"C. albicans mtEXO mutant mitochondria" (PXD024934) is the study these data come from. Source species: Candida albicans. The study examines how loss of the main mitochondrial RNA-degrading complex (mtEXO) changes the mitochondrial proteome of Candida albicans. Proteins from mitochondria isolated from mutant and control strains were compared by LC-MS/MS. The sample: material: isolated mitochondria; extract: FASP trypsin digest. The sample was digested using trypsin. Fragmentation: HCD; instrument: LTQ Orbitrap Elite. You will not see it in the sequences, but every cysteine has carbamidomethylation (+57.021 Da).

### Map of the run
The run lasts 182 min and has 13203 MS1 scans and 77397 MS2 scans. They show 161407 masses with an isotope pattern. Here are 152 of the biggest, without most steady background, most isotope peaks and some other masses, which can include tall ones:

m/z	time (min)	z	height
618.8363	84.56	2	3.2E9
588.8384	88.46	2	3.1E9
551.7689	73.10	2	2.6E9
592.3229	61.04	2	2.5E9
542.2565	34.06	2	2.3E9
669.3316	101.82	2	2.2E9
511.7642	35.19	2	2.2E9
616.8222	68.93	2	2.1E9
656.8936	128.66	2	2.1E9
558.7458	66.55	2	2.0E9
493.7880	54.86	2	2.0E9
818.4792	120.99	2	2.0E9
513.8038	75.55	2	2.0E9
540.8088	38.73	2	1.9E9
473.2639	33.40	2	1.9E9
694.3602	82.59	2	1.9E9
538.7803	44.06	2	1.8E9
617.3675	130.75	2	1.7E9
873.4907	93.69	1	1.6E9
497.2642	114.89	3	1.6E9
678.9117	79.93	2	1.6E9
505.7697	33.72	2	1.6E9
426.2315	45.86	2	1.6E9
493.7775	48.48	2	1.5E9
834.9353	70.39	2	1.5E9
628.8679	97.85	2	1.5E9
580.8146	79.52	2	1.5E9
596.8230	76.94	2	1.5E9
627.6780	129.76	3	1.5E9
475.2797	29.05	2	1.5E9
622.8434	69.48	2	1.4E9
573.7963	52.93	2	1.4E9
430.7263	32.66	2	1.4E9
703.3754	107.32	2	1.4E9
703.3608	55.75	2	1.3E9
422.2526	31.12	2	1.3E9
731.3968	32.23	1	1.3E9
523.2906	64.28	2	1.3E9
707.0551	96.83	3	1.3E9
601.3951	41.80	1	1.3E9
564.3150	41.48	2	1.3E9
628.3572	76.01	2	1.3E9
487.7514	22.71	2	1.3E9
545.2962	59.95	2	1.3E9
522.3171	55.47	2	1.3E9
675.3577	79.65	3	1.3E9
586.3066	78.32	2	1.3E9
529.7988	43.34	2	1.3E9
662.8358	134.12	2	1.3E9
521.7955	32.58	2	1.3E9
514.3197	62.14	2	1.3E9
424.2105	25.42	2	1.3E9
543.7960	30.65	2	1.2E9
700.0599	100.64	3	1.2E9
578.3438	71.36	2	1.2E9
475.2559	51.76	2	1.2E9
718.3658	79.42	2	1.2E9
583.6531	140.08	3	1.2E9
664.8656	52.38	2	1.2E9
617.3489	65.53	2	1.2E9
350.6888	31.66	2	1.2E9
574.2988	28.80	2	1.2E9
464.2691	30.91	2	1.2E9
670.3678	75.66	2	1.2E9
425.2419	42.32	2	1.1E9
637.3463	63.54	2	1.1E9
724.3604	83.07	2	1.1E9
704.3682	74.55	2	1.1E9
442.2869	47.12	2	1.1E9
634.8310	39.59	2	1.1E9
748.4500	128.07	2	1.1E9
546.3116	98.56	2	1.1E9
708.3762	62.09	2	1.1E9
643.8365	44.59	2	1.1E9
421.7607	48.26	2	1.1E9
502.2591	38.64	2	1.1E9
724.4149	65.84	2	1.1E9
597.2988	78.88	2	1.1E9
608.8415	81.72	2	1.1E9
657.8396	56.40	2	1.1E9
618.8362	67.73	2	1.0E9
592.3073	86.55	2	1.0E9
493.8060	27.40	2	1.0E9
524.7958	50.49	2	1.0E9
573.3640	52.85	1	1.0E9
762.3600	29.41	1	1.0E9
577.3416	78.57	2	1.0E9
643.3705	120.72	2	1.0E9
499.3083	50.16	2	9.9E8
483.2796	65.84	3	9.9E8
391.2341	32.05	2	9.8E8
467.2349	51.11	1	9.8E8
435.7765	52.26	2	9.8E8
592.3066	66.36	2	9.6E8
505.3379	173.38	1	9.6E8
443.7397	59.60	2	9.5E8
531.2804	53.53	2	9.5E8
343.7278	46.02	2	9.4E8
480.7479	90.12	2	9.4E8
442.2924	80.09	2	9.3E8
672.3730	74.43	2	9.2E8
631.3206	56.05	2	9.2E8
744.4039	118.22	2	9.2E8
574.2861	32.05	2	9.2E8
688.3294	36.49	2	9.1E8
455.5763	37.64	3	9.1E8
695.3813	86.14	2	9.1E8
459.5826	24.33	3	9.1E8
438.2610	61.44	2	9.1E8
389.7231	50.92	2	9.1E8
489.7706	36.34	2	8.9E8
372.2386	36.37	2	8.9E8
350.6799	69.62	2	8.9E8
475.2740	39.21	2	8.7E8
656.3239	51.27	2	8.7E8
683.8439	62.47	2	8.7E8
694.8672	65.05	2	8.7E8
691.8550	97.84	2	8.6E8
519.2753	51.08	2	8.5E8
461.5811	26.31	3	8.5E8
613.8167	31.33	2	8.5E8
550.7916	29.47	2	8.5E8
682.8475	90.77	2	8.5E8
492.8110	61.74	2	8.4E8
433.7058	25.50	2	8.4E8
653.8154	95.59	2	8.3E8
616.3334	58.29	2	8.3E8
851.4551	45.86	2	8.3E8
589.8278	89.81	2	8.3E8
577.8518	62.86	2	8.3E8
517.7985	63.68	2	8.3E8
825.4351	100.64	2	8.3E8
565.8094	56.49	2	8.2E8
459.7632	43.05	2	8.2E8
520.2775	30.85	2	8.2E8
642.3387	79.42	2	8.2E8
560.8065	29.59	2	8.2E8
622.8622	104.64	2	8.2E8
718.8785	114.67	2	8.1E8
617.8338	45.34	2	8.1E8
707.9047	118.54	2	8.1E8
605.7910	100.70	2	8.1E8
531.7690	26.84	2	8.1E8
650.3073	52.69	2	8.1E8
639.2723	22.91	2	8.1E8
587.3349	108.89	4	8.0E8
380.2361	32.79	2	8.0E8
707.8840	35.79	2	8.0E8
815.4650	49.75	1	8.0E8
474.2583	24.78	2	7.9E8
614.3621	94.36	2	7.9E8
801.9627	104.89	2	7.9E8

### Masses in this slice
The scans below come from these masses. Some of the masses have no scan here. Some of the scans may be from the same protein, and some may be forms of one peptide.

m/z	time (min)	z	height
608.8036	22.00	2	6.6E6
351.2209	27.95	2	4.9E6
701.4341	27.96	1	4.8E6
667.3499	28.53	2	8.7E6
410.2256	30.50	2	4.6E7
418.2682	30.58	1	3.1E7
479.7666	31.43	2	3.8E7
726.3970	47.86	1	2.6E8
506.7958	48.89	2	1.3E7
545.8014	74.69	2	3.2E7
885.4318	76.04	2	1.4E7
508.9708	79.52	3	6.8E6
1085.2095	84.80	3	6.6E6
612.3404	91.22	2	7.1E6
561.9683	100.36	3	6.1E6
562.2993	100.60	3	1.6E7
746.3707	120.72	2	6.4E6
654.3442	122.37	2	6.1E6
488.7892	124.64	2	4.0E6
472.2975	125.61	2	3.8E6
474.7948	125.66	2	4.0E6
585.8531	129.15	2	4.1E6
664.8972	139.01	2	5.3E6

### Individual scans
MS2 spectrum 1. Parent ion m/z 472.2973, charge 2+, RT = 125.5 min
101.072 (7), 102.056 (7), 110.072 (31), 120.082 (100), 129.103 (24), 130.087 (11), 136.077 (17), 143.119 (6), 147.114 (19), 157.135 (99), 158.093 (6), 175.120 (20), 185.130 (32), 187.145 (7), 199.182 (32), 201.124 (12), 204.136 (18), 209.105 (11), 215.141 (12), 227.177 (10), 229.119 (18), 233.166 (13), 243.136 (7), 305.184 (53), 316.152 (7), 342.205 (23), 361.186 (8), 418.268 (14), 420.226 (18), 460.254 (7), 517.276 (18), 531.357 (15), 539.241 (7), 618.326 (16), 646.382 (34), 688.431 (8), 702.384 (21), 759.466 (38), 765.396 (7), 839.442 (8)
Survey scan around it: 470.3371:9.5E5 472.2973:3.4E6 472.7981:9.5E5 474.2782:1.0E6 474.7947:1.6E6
Annotation: y1 +K = 147.114, y2 +G = 204.136, y3 +T = 305.184, y4 +I = 418.268, y5 +L = 531.357, y6 +D = 646.382, y7 +I = 759.466, b2 +AL = 185.130, y1-H2O = 129.103, y1-NH3 = 130.087, y4-NH3²⁺ = 201.124, a2 = 157.135, IT-CO internal = 187.145, LI-CO internal = 199.182, IT internal = 215.141, LI internal = 227.177, ID internal = 229.119, LID internal = 342.205
What it could be:
  ALIDLITGK (prob. 0.99)

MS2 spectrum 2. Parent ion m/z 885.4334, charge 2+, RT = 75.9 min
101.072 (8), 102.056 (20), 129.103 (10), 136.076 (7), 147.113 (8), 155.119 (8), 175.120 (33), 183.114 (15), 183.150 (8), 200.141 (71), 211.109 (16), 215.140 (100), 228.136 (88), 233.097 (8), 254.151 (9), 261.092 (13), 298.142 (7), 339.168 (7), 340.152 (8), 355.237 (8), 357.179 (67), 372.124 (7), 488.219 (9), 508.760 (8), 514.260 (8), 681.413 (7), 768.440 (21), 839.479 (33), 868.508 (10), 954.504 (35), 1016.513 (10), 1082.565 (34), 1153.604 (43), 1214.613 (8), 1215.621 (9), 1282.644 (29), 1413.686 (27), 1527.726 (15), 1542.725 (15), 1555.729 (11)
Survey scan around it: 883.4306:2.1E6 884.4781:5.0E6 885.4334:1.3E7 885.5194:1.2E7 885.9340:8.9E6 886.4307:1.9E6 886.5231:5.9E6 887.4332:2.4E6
Annotation: y2 +PV = 215.140, y6 = 681.413, y7 +S = 768.440, y8 +A = 839.479, y9 +D = 954.504, y10 +Q = 1082.565, y11 +A = 1153.604, y12 +E = 1282.644, y13 +M = 1413.686, y14 +E = 1542.725, b2 +NL = 228.136, b3 +E = 357.179, b4 +M = 488.219, b14 = 1555.729, b2-NH3 = 211.109, b3-H2O = 339.168, b3-NH3 = 340.152, a2 = 200.141, a14 = 1527.726, EM-CO internal = 233.097, EM internal = 261.092, Imm-Q = 101.072, Imm-E = 102.056
What it could be:
  NLEMEAQDASNRPVPV (prob. 0.99)

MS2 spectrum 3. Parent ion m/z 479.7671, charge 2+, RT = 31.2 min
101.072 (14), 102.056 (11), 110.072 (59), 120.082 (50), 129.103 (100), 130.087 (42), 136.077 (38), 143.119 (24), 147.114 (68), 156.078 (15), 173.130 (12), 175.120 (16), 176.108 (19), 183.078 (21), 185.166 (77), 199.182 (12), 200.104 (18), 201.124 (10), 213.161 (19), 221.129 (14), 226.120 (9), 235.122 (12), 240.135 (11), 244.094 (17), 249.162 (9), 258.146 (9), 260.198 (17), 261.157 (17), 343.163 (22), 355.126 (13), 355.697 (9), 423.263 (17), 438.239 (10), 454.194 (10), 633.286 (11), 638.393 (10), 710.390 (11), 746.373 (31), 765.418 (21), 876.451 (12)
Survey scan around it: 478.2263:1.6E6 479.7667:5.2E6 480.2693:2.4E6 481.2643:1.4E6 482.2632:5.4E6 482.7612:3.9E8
Annotation: y1 +K = 147.114, y5 = 633.286, y6 +I = 746.373, b2 +LV = 213.161, y1-H2O = 129.103, y1-NH3 = 130.087, y2-NH3 = 258.146, b4-NH3 = 423.263, a2 = 185.166, IND internal = 343.163, Imm-Q = 101.072, Imm-E = 102.056
What it could be:
  LVINDEQK (prob. 0.60)
  something else (prob. 0.40)

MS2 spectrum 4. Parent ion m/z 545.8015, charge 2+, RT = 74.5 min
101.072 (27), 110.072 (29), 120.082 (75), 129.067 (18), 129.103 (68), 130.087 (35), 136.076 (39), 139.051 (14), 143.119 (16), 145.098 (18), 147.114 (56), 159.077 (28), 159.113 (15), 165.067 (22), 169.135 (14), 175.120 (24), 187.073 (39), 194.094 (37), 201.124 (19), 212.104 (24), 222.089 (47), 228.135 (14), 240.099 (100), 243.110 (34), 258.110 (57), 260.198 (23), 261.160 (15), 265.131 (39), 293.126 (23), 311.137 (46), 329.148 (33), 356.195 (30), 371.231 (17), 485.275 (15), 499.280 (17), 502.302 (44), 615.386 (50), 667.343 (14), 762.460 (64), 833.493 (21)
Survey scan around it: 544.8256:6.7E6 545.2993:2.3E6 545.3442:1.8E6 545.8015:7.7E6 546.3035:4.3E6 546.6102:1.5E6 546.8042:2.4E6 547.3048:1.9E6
Annotation: y1 +K = 147.114, y4 +NIQ = 502.302, y5 +L = 615.386, y6 +F = 762.460, b3 +AQE = 329.148, y1-H2O = 129.103, y1-NH3 = 130.087, y3-NH3 = 371.231, y4-NH3 = 485.275, b3-H2O = 311.137, NIQ internal = 356.195, Imm-Q = 101.072, Imm-F = 120.082
What it could be:
  AQEFLNIQK (prob. 0.65)
  AQEFLNQIK (prob. 0.10)
  QEKLSNMLK (prob. 0.05)
  something else (prob. 0.20)

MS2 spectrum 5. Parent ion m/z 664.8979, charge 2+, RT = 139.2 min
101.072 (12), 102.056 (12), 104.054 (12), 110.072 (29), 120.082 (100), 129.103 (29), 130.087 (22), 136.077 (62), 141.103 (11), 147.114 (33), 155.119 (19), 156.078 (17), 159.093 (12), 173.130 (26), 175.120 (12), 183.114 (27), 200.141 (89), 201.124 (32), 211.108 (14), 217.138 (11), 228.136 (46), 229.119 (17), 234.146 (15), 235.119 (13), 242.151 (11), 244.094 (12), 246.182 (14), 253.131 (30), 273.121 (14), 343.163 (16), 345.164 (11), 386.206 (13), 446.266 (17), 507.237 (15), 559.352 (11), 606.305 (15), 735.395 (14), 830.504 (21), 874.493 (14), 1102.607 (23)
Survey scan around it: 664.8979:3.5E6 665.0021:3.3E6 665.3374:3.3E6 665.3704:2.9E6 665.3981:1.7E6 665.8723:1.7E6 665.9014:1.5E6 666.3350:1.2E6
Annotation: y1 +K = 147.114, y2 +S = 234.146, y7 = 830.504, b2 +LS = 201.124, b4 +NA = 386.206, y1-H2O = 129.103, y1-NH3 = 130.087, b2-H2O = 183.114, a2 = 173.130, SNA internal = 273.121, Imm-Q = 101.072, Imm-E = 102.056
What it could be:
  LSNALLQLLESK (prob. 0.90)
Apparently also in the isolation window: NLDLDSIIAEVK, charge 2, m/z 665.37; its peaks: b2 = 228.136, y2 = 246.182, b3 = 343.163, y4 = 446.266, y5 = 559.352, y8 = 874.493, y10 = 1102.607

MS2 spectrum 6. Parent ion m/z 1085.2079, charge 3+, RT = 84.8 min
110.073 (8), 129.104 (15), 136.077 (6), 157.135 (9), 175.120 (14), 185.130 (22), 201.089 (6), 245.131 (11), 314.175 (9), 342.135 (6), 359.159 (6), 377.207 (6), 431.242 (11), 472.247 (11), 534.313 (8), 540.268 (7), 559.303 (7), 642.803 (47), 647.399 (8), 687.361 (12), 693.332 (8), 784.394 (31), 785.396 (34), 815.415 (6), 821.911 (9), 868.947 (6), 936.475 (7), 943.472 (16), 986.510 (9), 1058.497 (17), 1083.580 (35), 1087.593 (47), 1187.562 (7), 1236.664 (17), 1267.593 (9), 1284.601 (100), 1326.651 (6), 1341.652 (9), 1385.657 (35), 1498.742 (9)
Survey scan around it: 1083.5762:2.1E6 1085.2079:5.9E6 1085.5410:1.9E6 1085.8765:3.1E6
Annotation: y1 +R = 175.120, y3 +QQ = 431.242, y4 +Q = 559.303, y5 +Q = 687.361, y6 +Q = 815.415, y7 +Q = 943.472, y8 +D = 1058.497, y9 +E = 1187.562, y10 +P = 1284.601, y10²⁺ = 642.803, y11 +T = 1385.657, y11²⁺ = 693.332, y12 +L = 1498.742, b2 +IA = 185.130, b3 +E = 314.175, b5 +TG = 472.247, y10-NH3 = 1267.593, b17-H2O²⁺ = 868.947, a2 = 157.135, AE internal = 201.089, PED internal = 342.135, AETG internal = 359.159
What it could be:
  IAETGIDETGKPLDSNLLTPEDQQQQQQR at M+1 (prob. 0.50)
  IAETGIDETGKPLDSN[Deamidated]LLTPEDQQQQQQR (prob. 0.45)
Deamidation and a 13C precursor both add about 1 Da.

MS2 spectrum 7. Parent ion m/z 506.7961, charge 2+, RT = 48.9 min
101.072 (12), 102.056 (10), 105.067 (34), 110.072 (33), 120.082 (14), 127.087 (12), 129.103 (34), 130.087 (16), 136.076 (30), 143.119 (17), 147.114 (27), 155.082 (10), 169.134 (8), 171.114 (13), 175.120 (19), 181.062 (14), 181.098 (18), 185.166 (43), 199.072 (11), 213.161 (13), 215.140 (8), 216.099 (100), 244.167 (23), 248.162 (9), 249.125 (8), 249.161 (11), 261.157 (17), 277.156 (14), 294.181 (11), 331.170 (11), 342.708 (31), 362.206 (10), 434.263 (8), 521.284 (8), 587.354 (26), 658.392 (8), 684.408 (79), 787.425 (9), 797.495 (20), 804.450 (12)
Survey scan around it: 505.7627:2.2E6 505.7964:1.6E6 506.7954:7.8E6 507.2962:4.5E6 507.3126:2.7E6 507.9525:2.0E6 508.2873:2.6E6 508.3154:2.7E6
Annotation: y1 +R = 175.120, y5 = 587.354, y5²⁺ = 294.181, y6 +P = 684.408, y6²⁺ = 342.708, y7 +L = 797.495, b2 +SQ = 216.099, b2-NH3 = 199.072, Imm-Q = 101.072
What it could be:
  SQLPPLTTR (prob. 0.80)
  something else (prob. 0.20)

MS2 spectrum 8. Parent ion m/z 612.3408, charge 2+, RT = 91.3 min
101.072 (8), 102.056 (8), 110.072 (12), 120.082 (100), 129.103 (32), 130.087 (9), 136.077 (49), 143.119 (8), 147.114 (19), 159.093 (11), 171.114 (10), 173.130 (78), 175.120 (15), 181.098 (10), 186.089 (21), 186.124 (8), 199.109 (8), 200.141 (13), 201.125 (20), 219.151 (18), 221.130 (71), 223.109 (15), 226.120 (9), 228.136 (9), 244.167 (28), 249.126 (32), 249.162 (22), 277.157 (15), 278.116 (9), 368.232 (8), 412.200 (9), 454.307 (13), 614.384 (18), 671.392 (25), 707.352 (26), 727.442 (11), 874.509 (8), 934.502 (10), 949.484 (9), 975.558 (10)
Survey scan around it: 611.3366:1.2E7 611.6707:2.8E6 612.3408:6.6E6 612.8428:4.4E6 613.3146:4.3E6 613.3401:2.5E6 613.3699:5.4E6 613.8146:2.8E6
Annotation: y1 +K = 147.114, y2 +P = 244.167, y4 +PL = 454.307, y7 +ATT = 727.442, y8 +F = 874.509, y9 +T = 975.558, b2 +TF = 249.126, y1-H2O = 129.103, y1-NH3 = 130.087, a2 = 221.130, Imm-F = 120.082
What it could be:
  TFTFATTPLPK (prob. 0.99)

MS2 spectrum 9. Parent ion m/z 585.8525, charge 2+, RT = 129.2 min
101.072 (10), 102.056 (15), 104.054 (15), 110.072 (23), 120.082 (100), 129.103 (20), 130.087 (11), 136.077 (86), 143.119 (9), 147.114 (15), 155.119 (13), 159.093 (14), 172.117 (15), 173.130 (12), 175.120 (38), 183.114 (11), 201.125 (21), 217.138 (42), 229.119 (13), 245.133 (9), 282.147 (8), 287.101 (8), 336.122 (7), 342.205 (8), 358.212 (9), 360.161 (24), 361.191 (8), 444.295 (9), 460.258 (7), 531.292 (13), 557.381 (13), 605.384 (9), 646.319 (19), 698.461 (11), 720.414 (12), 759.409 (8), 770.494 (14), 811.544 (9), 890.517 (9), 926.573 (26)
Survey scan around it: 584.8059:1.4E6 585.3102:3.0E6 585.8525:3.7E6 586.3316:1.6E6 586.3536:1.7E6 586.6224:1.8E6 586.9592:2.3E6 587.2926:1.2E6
Annotation: y1 +R = 175.120, y6 = 698.461, y7 +L = 811.544, y8 +D = 926.573, b2 +MI = 245.133, b3 +D = 360.161, a2 = 217.138, IDL internal = 342.205, Imm-M = 104.054
What it could be:
  MIDLLPTIVR (prob. 0.90)

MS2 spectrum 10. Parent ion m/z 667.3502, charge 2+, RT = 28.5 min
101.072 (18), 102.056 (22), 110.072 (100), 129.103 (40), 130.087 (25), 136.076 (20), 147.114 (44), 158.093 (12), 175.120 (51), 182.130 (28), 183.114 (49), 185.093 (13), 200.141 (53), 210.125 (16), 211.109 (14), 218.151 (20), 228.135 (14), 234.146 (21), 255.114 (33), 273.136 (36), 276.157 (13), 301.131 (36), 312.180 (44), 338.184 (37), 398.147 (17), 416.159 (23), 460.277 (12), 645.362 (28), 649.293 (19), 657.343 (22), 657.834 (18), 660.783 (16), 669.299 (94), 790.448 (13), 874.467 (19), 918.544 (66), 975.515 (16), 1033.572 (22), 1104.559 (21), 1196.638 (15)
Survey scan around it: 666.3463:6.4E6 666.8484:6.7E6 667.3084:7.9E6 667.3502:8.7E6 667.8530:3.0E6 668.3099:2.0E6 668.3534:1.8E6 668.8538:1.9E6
Annotation: y1 +K = 147.114, y2 +A = 218.151, y4 +EL = 460.277, y6 +GQ = 645.362, y8 +TQ = 874.467, y9 +T = 975.515, y10 +E = 1104.559, b2 +QV = 228.135, y1-H2O = 129.103, y1-NH3 = 130.087, b2-H2O = 210.125, b2-NH3 = 211.109, a1 = 101.072, a2 = 200.141, prec-H2O²⁺ = 657.343, prec-NH3²⁺ = 657.834, Imm-E = 102.056
What it could be:
  QVETTQGQELAK at M+2 (prob. 0.99)

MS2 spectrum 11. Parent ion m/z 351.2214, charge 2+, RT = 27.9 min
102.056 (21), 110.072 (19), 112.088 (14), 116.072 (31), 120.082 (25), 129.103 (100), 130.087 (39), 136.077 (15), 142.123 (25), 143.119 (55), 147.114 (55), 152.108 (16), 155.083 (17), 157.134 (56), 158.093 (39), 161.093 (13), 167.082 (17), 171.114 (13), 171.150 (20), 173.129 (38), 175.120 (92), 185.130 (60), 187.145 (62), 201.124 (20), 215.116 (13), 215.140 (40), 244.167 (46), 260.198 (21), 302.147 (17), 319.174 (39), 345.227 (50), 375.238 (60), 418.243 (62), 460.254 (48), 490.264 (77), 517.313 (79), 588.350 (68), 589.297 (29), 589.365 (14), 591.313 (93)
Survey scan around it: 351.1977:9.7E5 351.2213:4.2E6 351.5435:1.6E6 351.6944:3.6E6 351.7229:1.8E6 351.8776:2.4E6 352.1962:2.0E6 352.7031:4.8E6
Annotation: y1 +R = 175.120, y3 +GS = 319.174, y4 +V = 418.243, y5 +V = 517.313, y6 +A = 588.350, b2 +IA = 185.130, y1-NH3 = 158.093, y3-NH3 = 302.147, a2 = 157.134, Imm-R-NH3 = 112.088
What it could be:
  IAVVGSR (prob. 0.99)

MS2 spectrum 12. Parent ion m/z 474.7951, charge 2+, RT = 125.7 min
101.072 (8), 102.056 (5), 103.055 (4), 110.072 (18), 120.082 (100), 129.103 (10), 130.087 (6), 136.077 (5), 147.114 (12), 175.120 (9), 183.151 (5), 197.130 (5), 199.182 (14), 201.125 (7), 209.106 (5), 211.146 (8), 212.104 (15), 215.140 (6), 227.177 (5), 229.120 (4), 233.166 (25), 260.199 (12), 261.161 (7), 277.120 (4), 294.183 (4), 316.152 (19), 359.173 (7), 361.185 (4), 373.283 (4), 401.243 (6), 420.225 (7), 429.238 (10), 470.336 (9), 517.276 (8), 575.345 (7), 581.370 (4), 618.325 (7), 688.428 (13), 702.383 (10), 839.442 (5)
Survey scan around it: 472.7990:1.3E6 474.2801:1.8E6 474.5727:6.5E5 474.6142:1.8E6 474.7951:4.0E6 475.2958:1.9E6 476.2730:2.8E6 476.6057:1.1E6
Annotation: y1 +K = 147.114, y2 +I = 260.199, y3 +L = 373.283, y5 +SD = 575.345, y6 +I = 688.428, b2 +FL = 261.161, y1-H2O = 129.103, y1-NH3 = 130.087, a2 = 233.166, LI-CO internal = 199.182, IS internal = 201.125, LI internal = 227.177, DL internal = 229.120, ISD internal = 316.152, LISD internal = 429.238, Imm-F = 120.082
What it could be:
  FLISDLIK (prob. 0.99)

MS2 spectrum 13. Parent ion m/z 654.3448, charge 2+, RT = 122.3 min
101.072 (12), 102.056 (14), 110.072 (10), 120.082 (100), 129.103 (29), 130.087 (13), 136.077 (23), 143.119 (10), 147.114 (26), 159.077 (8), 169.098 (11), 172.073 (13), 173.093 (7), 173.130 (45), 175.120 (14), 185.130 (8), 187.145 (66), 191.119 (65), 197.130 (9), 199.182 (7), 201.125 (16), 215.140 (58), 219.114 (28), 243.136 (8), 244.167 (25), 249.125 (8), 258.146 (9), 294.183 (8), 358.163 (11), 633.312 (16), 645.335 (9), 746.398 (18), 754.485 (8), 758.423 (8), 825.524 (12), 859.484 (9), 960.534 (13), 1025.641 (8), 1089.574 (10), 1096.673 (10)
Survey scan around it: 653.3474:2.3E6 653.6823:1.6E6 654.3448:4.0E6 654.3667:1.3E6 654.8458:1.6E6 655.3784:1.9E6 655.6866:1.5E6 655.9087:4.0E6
Annotation: y1 +K = 147.114, y5 = 633.312, y6 +I = 746.398, y7 +L = 859.484, y8 +T = 960.534, y9 +E = 1089.574, b2 +AF = 219.114, y1-H2O = 129.103, y1-NH3 = 130.087, y2-H2O = 258.146, a2 = 191.119, prec-H2O²⁺ = 645.335, TL-CO internal = 187.145, TL-H2O internal = 197.130, TL internal = 215.140, EI internal = 243.136, IDE internal = 358.163, Imm-E = 102.056, Imm-F = 120.082
What it could be:
  AFETLIDEIEK (prob. 0.99)

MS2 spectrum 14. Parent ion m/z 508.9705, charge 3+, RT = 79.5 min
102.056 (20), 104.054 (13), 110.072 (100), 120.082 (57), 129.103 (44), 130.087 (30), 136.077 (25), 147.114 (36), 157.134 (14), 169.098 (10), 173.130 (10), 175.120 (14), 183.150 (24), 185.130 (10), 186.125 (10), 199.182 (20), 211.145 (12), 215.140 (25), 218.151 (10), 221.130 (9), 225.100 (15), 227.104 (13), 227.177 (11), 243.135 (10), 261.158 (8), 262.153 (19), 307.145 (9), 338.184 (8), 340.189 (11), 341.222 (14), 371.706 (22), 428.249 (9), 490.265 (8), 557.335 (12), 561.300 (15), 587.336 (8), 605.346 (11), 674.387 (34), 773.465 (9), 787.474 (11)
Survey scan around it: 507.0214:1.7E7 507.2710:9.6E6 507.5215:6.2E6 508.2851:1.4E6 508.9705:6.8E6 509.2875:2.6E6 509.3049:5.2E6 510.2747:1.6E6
Annotation: y1 +K = 147.114, y2 +A = 218.151, y5 +PEL = 557.335, b2 +HS = 225.100, b3 +I = 338.184, b6 +PAV = 605.346, b7²⁺ +H = 371.706, b8²⁺ +L = 428.249, y1-H2O = 129.103, y1-NH3 = 130.087, b6-H2O = 587.336, LPE internal = 340.189, Imm-E = 102.056, Imm-H = 110.072
What it could be:
  HSIPAVHLLPELAK (prob. 0.99)

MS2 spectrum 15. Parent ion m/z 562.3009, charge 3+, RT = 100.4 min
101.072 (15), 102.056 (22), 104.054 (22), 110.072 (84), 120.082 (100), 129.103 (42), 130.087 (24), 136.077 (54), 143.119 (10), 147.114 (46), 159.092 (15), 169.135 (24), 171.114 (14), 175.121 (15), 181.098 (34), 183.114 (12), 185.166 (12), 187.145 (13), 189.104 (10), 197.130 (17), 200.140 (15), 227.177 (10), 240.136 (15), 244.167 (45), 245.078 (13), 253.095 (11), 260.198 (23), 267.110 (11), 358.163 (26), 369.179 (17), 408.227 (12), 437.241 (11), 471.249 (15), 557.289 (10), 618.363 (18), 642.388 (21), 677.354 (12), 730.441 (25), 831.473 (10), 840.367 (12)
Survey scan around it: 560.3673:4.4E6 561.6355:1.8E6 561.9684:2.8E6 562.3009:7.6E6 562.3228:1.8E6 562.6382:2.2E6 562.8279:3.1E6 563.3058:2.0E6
Annotation: y1 +K = 147.114, y2 +I = 260.198, y3²⁺ +L = 187.145, y6 +DEL = 730.441, b7 = 840.367, y1-H2O = 129.103, y1-NH3 = 130.087, IDE internal = 358.163, IDEL internal = 471.249, Imm-Q = 101.072, Imm-E = 102.056, Imm-M = 104.054, Imm-H = 110.072
What it could be:
  LQHESMNIDELLIK at M+2 (prob. 0.85)
  something else (prob. 0.15)

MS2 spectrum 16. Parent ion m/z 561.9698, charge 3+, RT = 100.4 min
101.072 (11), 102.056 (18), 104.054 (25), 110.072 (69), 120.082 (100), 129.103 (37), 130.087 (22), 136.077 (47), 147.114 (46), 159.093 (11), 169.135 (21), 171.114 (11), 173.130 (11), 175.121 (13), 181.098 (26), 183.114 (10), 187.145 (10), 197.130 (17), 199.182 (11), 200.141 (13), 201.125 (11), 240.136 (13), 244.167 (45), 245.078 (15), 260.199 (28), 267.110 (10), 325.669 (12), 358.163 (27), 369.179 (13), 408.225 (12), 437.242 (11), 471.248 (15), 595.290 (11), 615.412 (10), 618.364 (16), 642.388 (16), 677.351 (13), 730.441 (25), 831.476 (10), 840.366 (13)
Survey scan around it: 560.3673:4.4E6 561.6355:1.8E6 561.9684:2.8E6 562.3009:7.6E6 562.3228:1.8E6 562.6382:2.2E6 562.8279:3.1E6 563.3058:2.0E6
Annotation: y1 +K = 147.114, y2 +I = 260.199, y3²⁺ +L = 187.145, y5 +EL = 615.412, y6 +D = 730.441, b5 = 595.290, b7 +MN = 840.366, y1-H2O = 129.103, y1-NH3 = 130.087, IDE internal = 358.163, IDEL internal = 471.248, Imm-Q = 101.072, Imm-E = 102.056, Imm-M = 104.054, Imm-H = 110.072
What it could be:
  LQHESMNIDELLIK at M+1 (prob. 0.99)

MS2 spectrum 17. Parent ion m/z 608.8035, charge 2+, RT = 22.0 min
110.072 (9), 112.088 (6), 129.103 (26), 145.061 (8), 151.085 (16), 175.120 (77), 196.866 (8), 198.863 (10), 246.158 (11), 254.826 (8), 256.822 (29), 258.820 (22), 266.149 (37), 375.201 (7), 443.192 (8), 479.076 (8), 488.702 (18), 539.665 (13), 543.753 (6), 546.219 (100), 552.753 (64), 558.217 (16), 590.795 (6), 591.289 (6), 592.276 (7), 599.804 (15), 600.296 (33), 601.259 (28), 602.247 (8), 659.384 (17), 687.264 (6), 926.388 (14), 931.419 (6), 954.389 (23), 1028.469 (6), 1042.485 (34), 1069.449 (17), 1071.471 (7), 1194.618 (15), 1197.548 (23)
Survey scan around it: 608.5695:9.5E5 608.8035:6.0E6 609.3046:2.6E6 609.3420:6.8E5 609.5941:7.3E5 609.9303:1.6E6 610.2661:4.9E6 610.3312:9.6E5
Annotation: no assignments
What it could be: no peptide assigned

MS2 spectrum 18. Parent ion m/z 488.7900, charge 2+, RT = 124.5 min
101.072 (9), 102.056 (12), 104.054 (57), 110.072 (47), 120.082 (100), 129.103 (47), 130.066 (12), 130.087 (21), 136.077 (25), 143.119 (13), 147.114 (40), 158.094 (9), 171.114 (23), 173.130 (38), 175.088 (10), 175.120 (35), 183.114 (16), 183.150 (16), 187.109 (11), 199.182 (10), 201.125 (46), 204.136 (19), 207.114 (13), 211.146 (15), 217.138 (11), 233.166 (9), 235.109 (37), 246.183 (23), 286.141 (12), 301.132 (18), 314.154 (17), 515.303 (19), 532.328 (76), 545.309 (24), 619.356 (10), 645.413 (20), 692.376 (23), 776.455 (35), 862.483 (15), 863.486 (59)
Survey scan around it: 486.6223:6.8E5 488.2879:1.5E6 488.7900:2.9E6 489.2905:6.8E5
Annotation: y1 +R = 175.120, y4 +PLF = 532.328, y5 +L = 645.413, y6 +M = 776.455, y7 +S = 863.486, b2 +IS = 201.125, y1-NH3 = 158.094, y4-NH3 = 515.303, b2-H2O = 183.114, b3-H2O = 314.154, a2 = 173.130, LP-CO internal = 183.150, LP internal = 211.146, Imm-M = 104.054, Imm-F = 120.082
What it could be:
  ISMLPLFR (prob. 0.99)

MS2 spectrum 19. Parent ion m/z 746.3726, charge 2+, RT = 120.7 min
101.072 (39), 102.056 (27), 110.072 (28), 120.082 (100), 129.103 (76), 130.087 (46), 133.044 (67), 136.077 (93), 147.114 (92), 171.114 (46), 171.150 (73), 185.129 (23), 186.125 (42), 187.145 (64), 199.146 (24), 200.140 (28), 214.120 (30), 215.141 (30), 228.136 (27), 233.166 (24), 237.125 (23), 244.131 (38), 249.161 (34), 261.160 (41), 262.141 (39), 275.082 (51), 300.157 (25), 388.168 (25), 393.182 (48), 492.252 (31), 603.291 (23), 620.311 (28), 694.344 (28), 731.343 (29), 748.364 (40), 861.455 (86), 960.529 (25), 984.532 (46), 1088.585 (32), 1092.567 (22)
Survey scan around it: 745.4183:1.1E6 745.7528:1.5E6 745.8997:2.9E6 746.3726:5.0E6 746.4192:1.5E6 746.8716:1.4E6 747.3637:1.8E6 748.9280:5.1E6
Annotation: y1 +K = 147.114, y2 +D = 262.141, y3 +M = 393.182, y4 +V = 492.252, y5 +Q = 620.311, y6 +Q = 748.364, y7 +L = 861.455, y9 +NI = 1088.585, b3 +SGV = 244.131, y1-H2O = 129.103, y1-NH3 = 130.087, y5-NH3 = 603.291, y6-NH3 = 731.343, y12-NH3²⁺ = 694.344, CNI internal = 388.168, Imm-Q = 101.072, Imm-C(cam) = 133.044
What it could be:
  SGVCNILQQVMDK (prob. 0.99)

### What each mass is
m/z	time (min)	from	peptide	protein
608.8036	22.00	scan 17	unknown	-
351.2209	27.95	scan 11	IAVVGSR	RHB1
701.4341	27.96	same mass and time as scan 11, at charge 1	IAVVGSR	RHB1
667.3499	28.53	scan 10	QVETTQGQELAK at M+2	RHB1
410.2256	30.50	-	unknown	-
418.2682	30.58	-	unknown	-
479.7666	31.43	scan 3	LVINDEQK (uncertain)	LAA1-like C-terminal TPR repeats domain-containing protein (Q5A881), if the peptide is right
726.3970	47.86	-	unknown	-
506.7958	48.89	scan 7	SQLPPLTTR (uncertain)	Protein FMP42 (Q59MZ6), if the peptide is right
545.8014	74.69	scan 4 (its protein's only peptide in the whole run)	AQEFLNIQK (uncertain)	GIN1, if the peptide is right (rests on one peptide)
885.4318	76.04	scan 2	NLEMEAQDASNRPVPV	Protein FMP42 (Q59MZ6)
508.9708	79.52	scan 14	HSIPAVHLLPELAK	KEX1
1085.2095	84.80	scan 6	IAETGIDETGKPLDSNLLTPEDQQQQQQR at M+1 (uncertain)	Protein FMP42 (Q59MZ6)
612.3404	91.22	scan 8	TFTFATTPLPK	LAA1-like C-terminal TPR repeats domain-containing protein (Q5A881)
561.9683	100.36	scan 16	LQHESMNIDELLIK at M+1	LAA1-like C-terminal TPR repeats domain-containing protein (Q5A881)
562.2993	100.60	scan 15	LQHESMNIDELLIK at M+2	LAA1-like C-terminal TPR repeats domain-containing protein (Q5A881)
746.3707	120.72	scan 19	SGVCNILQQVMDK	Protein FMP42 (Q59MZ6)
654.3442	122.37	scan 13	AFETLIDEIEK	RHB1
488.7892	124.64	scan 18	ISMLPLFR	LAA1-like C-terminal TPR repeats domain-containing protein (Q5A881)
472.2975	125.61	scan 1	ALIDLITGK	KEX1
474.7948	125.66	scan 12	FLISDLIK	LAA1-like C-terminal TPR repeats domain-containing protein (Q5A881)
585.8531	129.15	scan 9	MIDLLPTIVR	LAA1-like C-terminal TPR repeats domain-containing protein (Q5A881)
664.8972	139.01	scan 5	LSNALLQLLESK	LAA1-like C-terminal TPR repeats domain-containing protein (Q5A881)

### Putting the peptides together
- Scans 1 and 14: 2 peptides of Pheromone-processing carboxypeptidase KEX1 (KEX1, Q5AFP8). These scans cover residues 369-382 and 464-472 of its 702 residues.
- Scans 2, 6 and 19: 3 peptides of Protein FMP42 (CAALFM_CR04760CA, Q59MZ6). These scans cover residues 242-270, 491-503 and 546-561 of its 561 residues. Scan 7 may belong here too.
- Scans 5, 8, 9, 12, 15, 16 and 18: 6 peptides of LAA1-like C-terminal TPR repeats domain-containing protein (CAALFM_CR01080WA, Q5A881). These scans cover residues 939-952, 968-978, 1852-1859, 1901-1910, 1998-2009 and 2038-2045 of its 2167 residues. Scan 3 may belong here too.
- Scans 10, 11 and 13: 3 peptides of GTPase (RHB1, Q5ANA9). These scans cover residues 8-14, 127-138 and 158-168 of its 184 residues.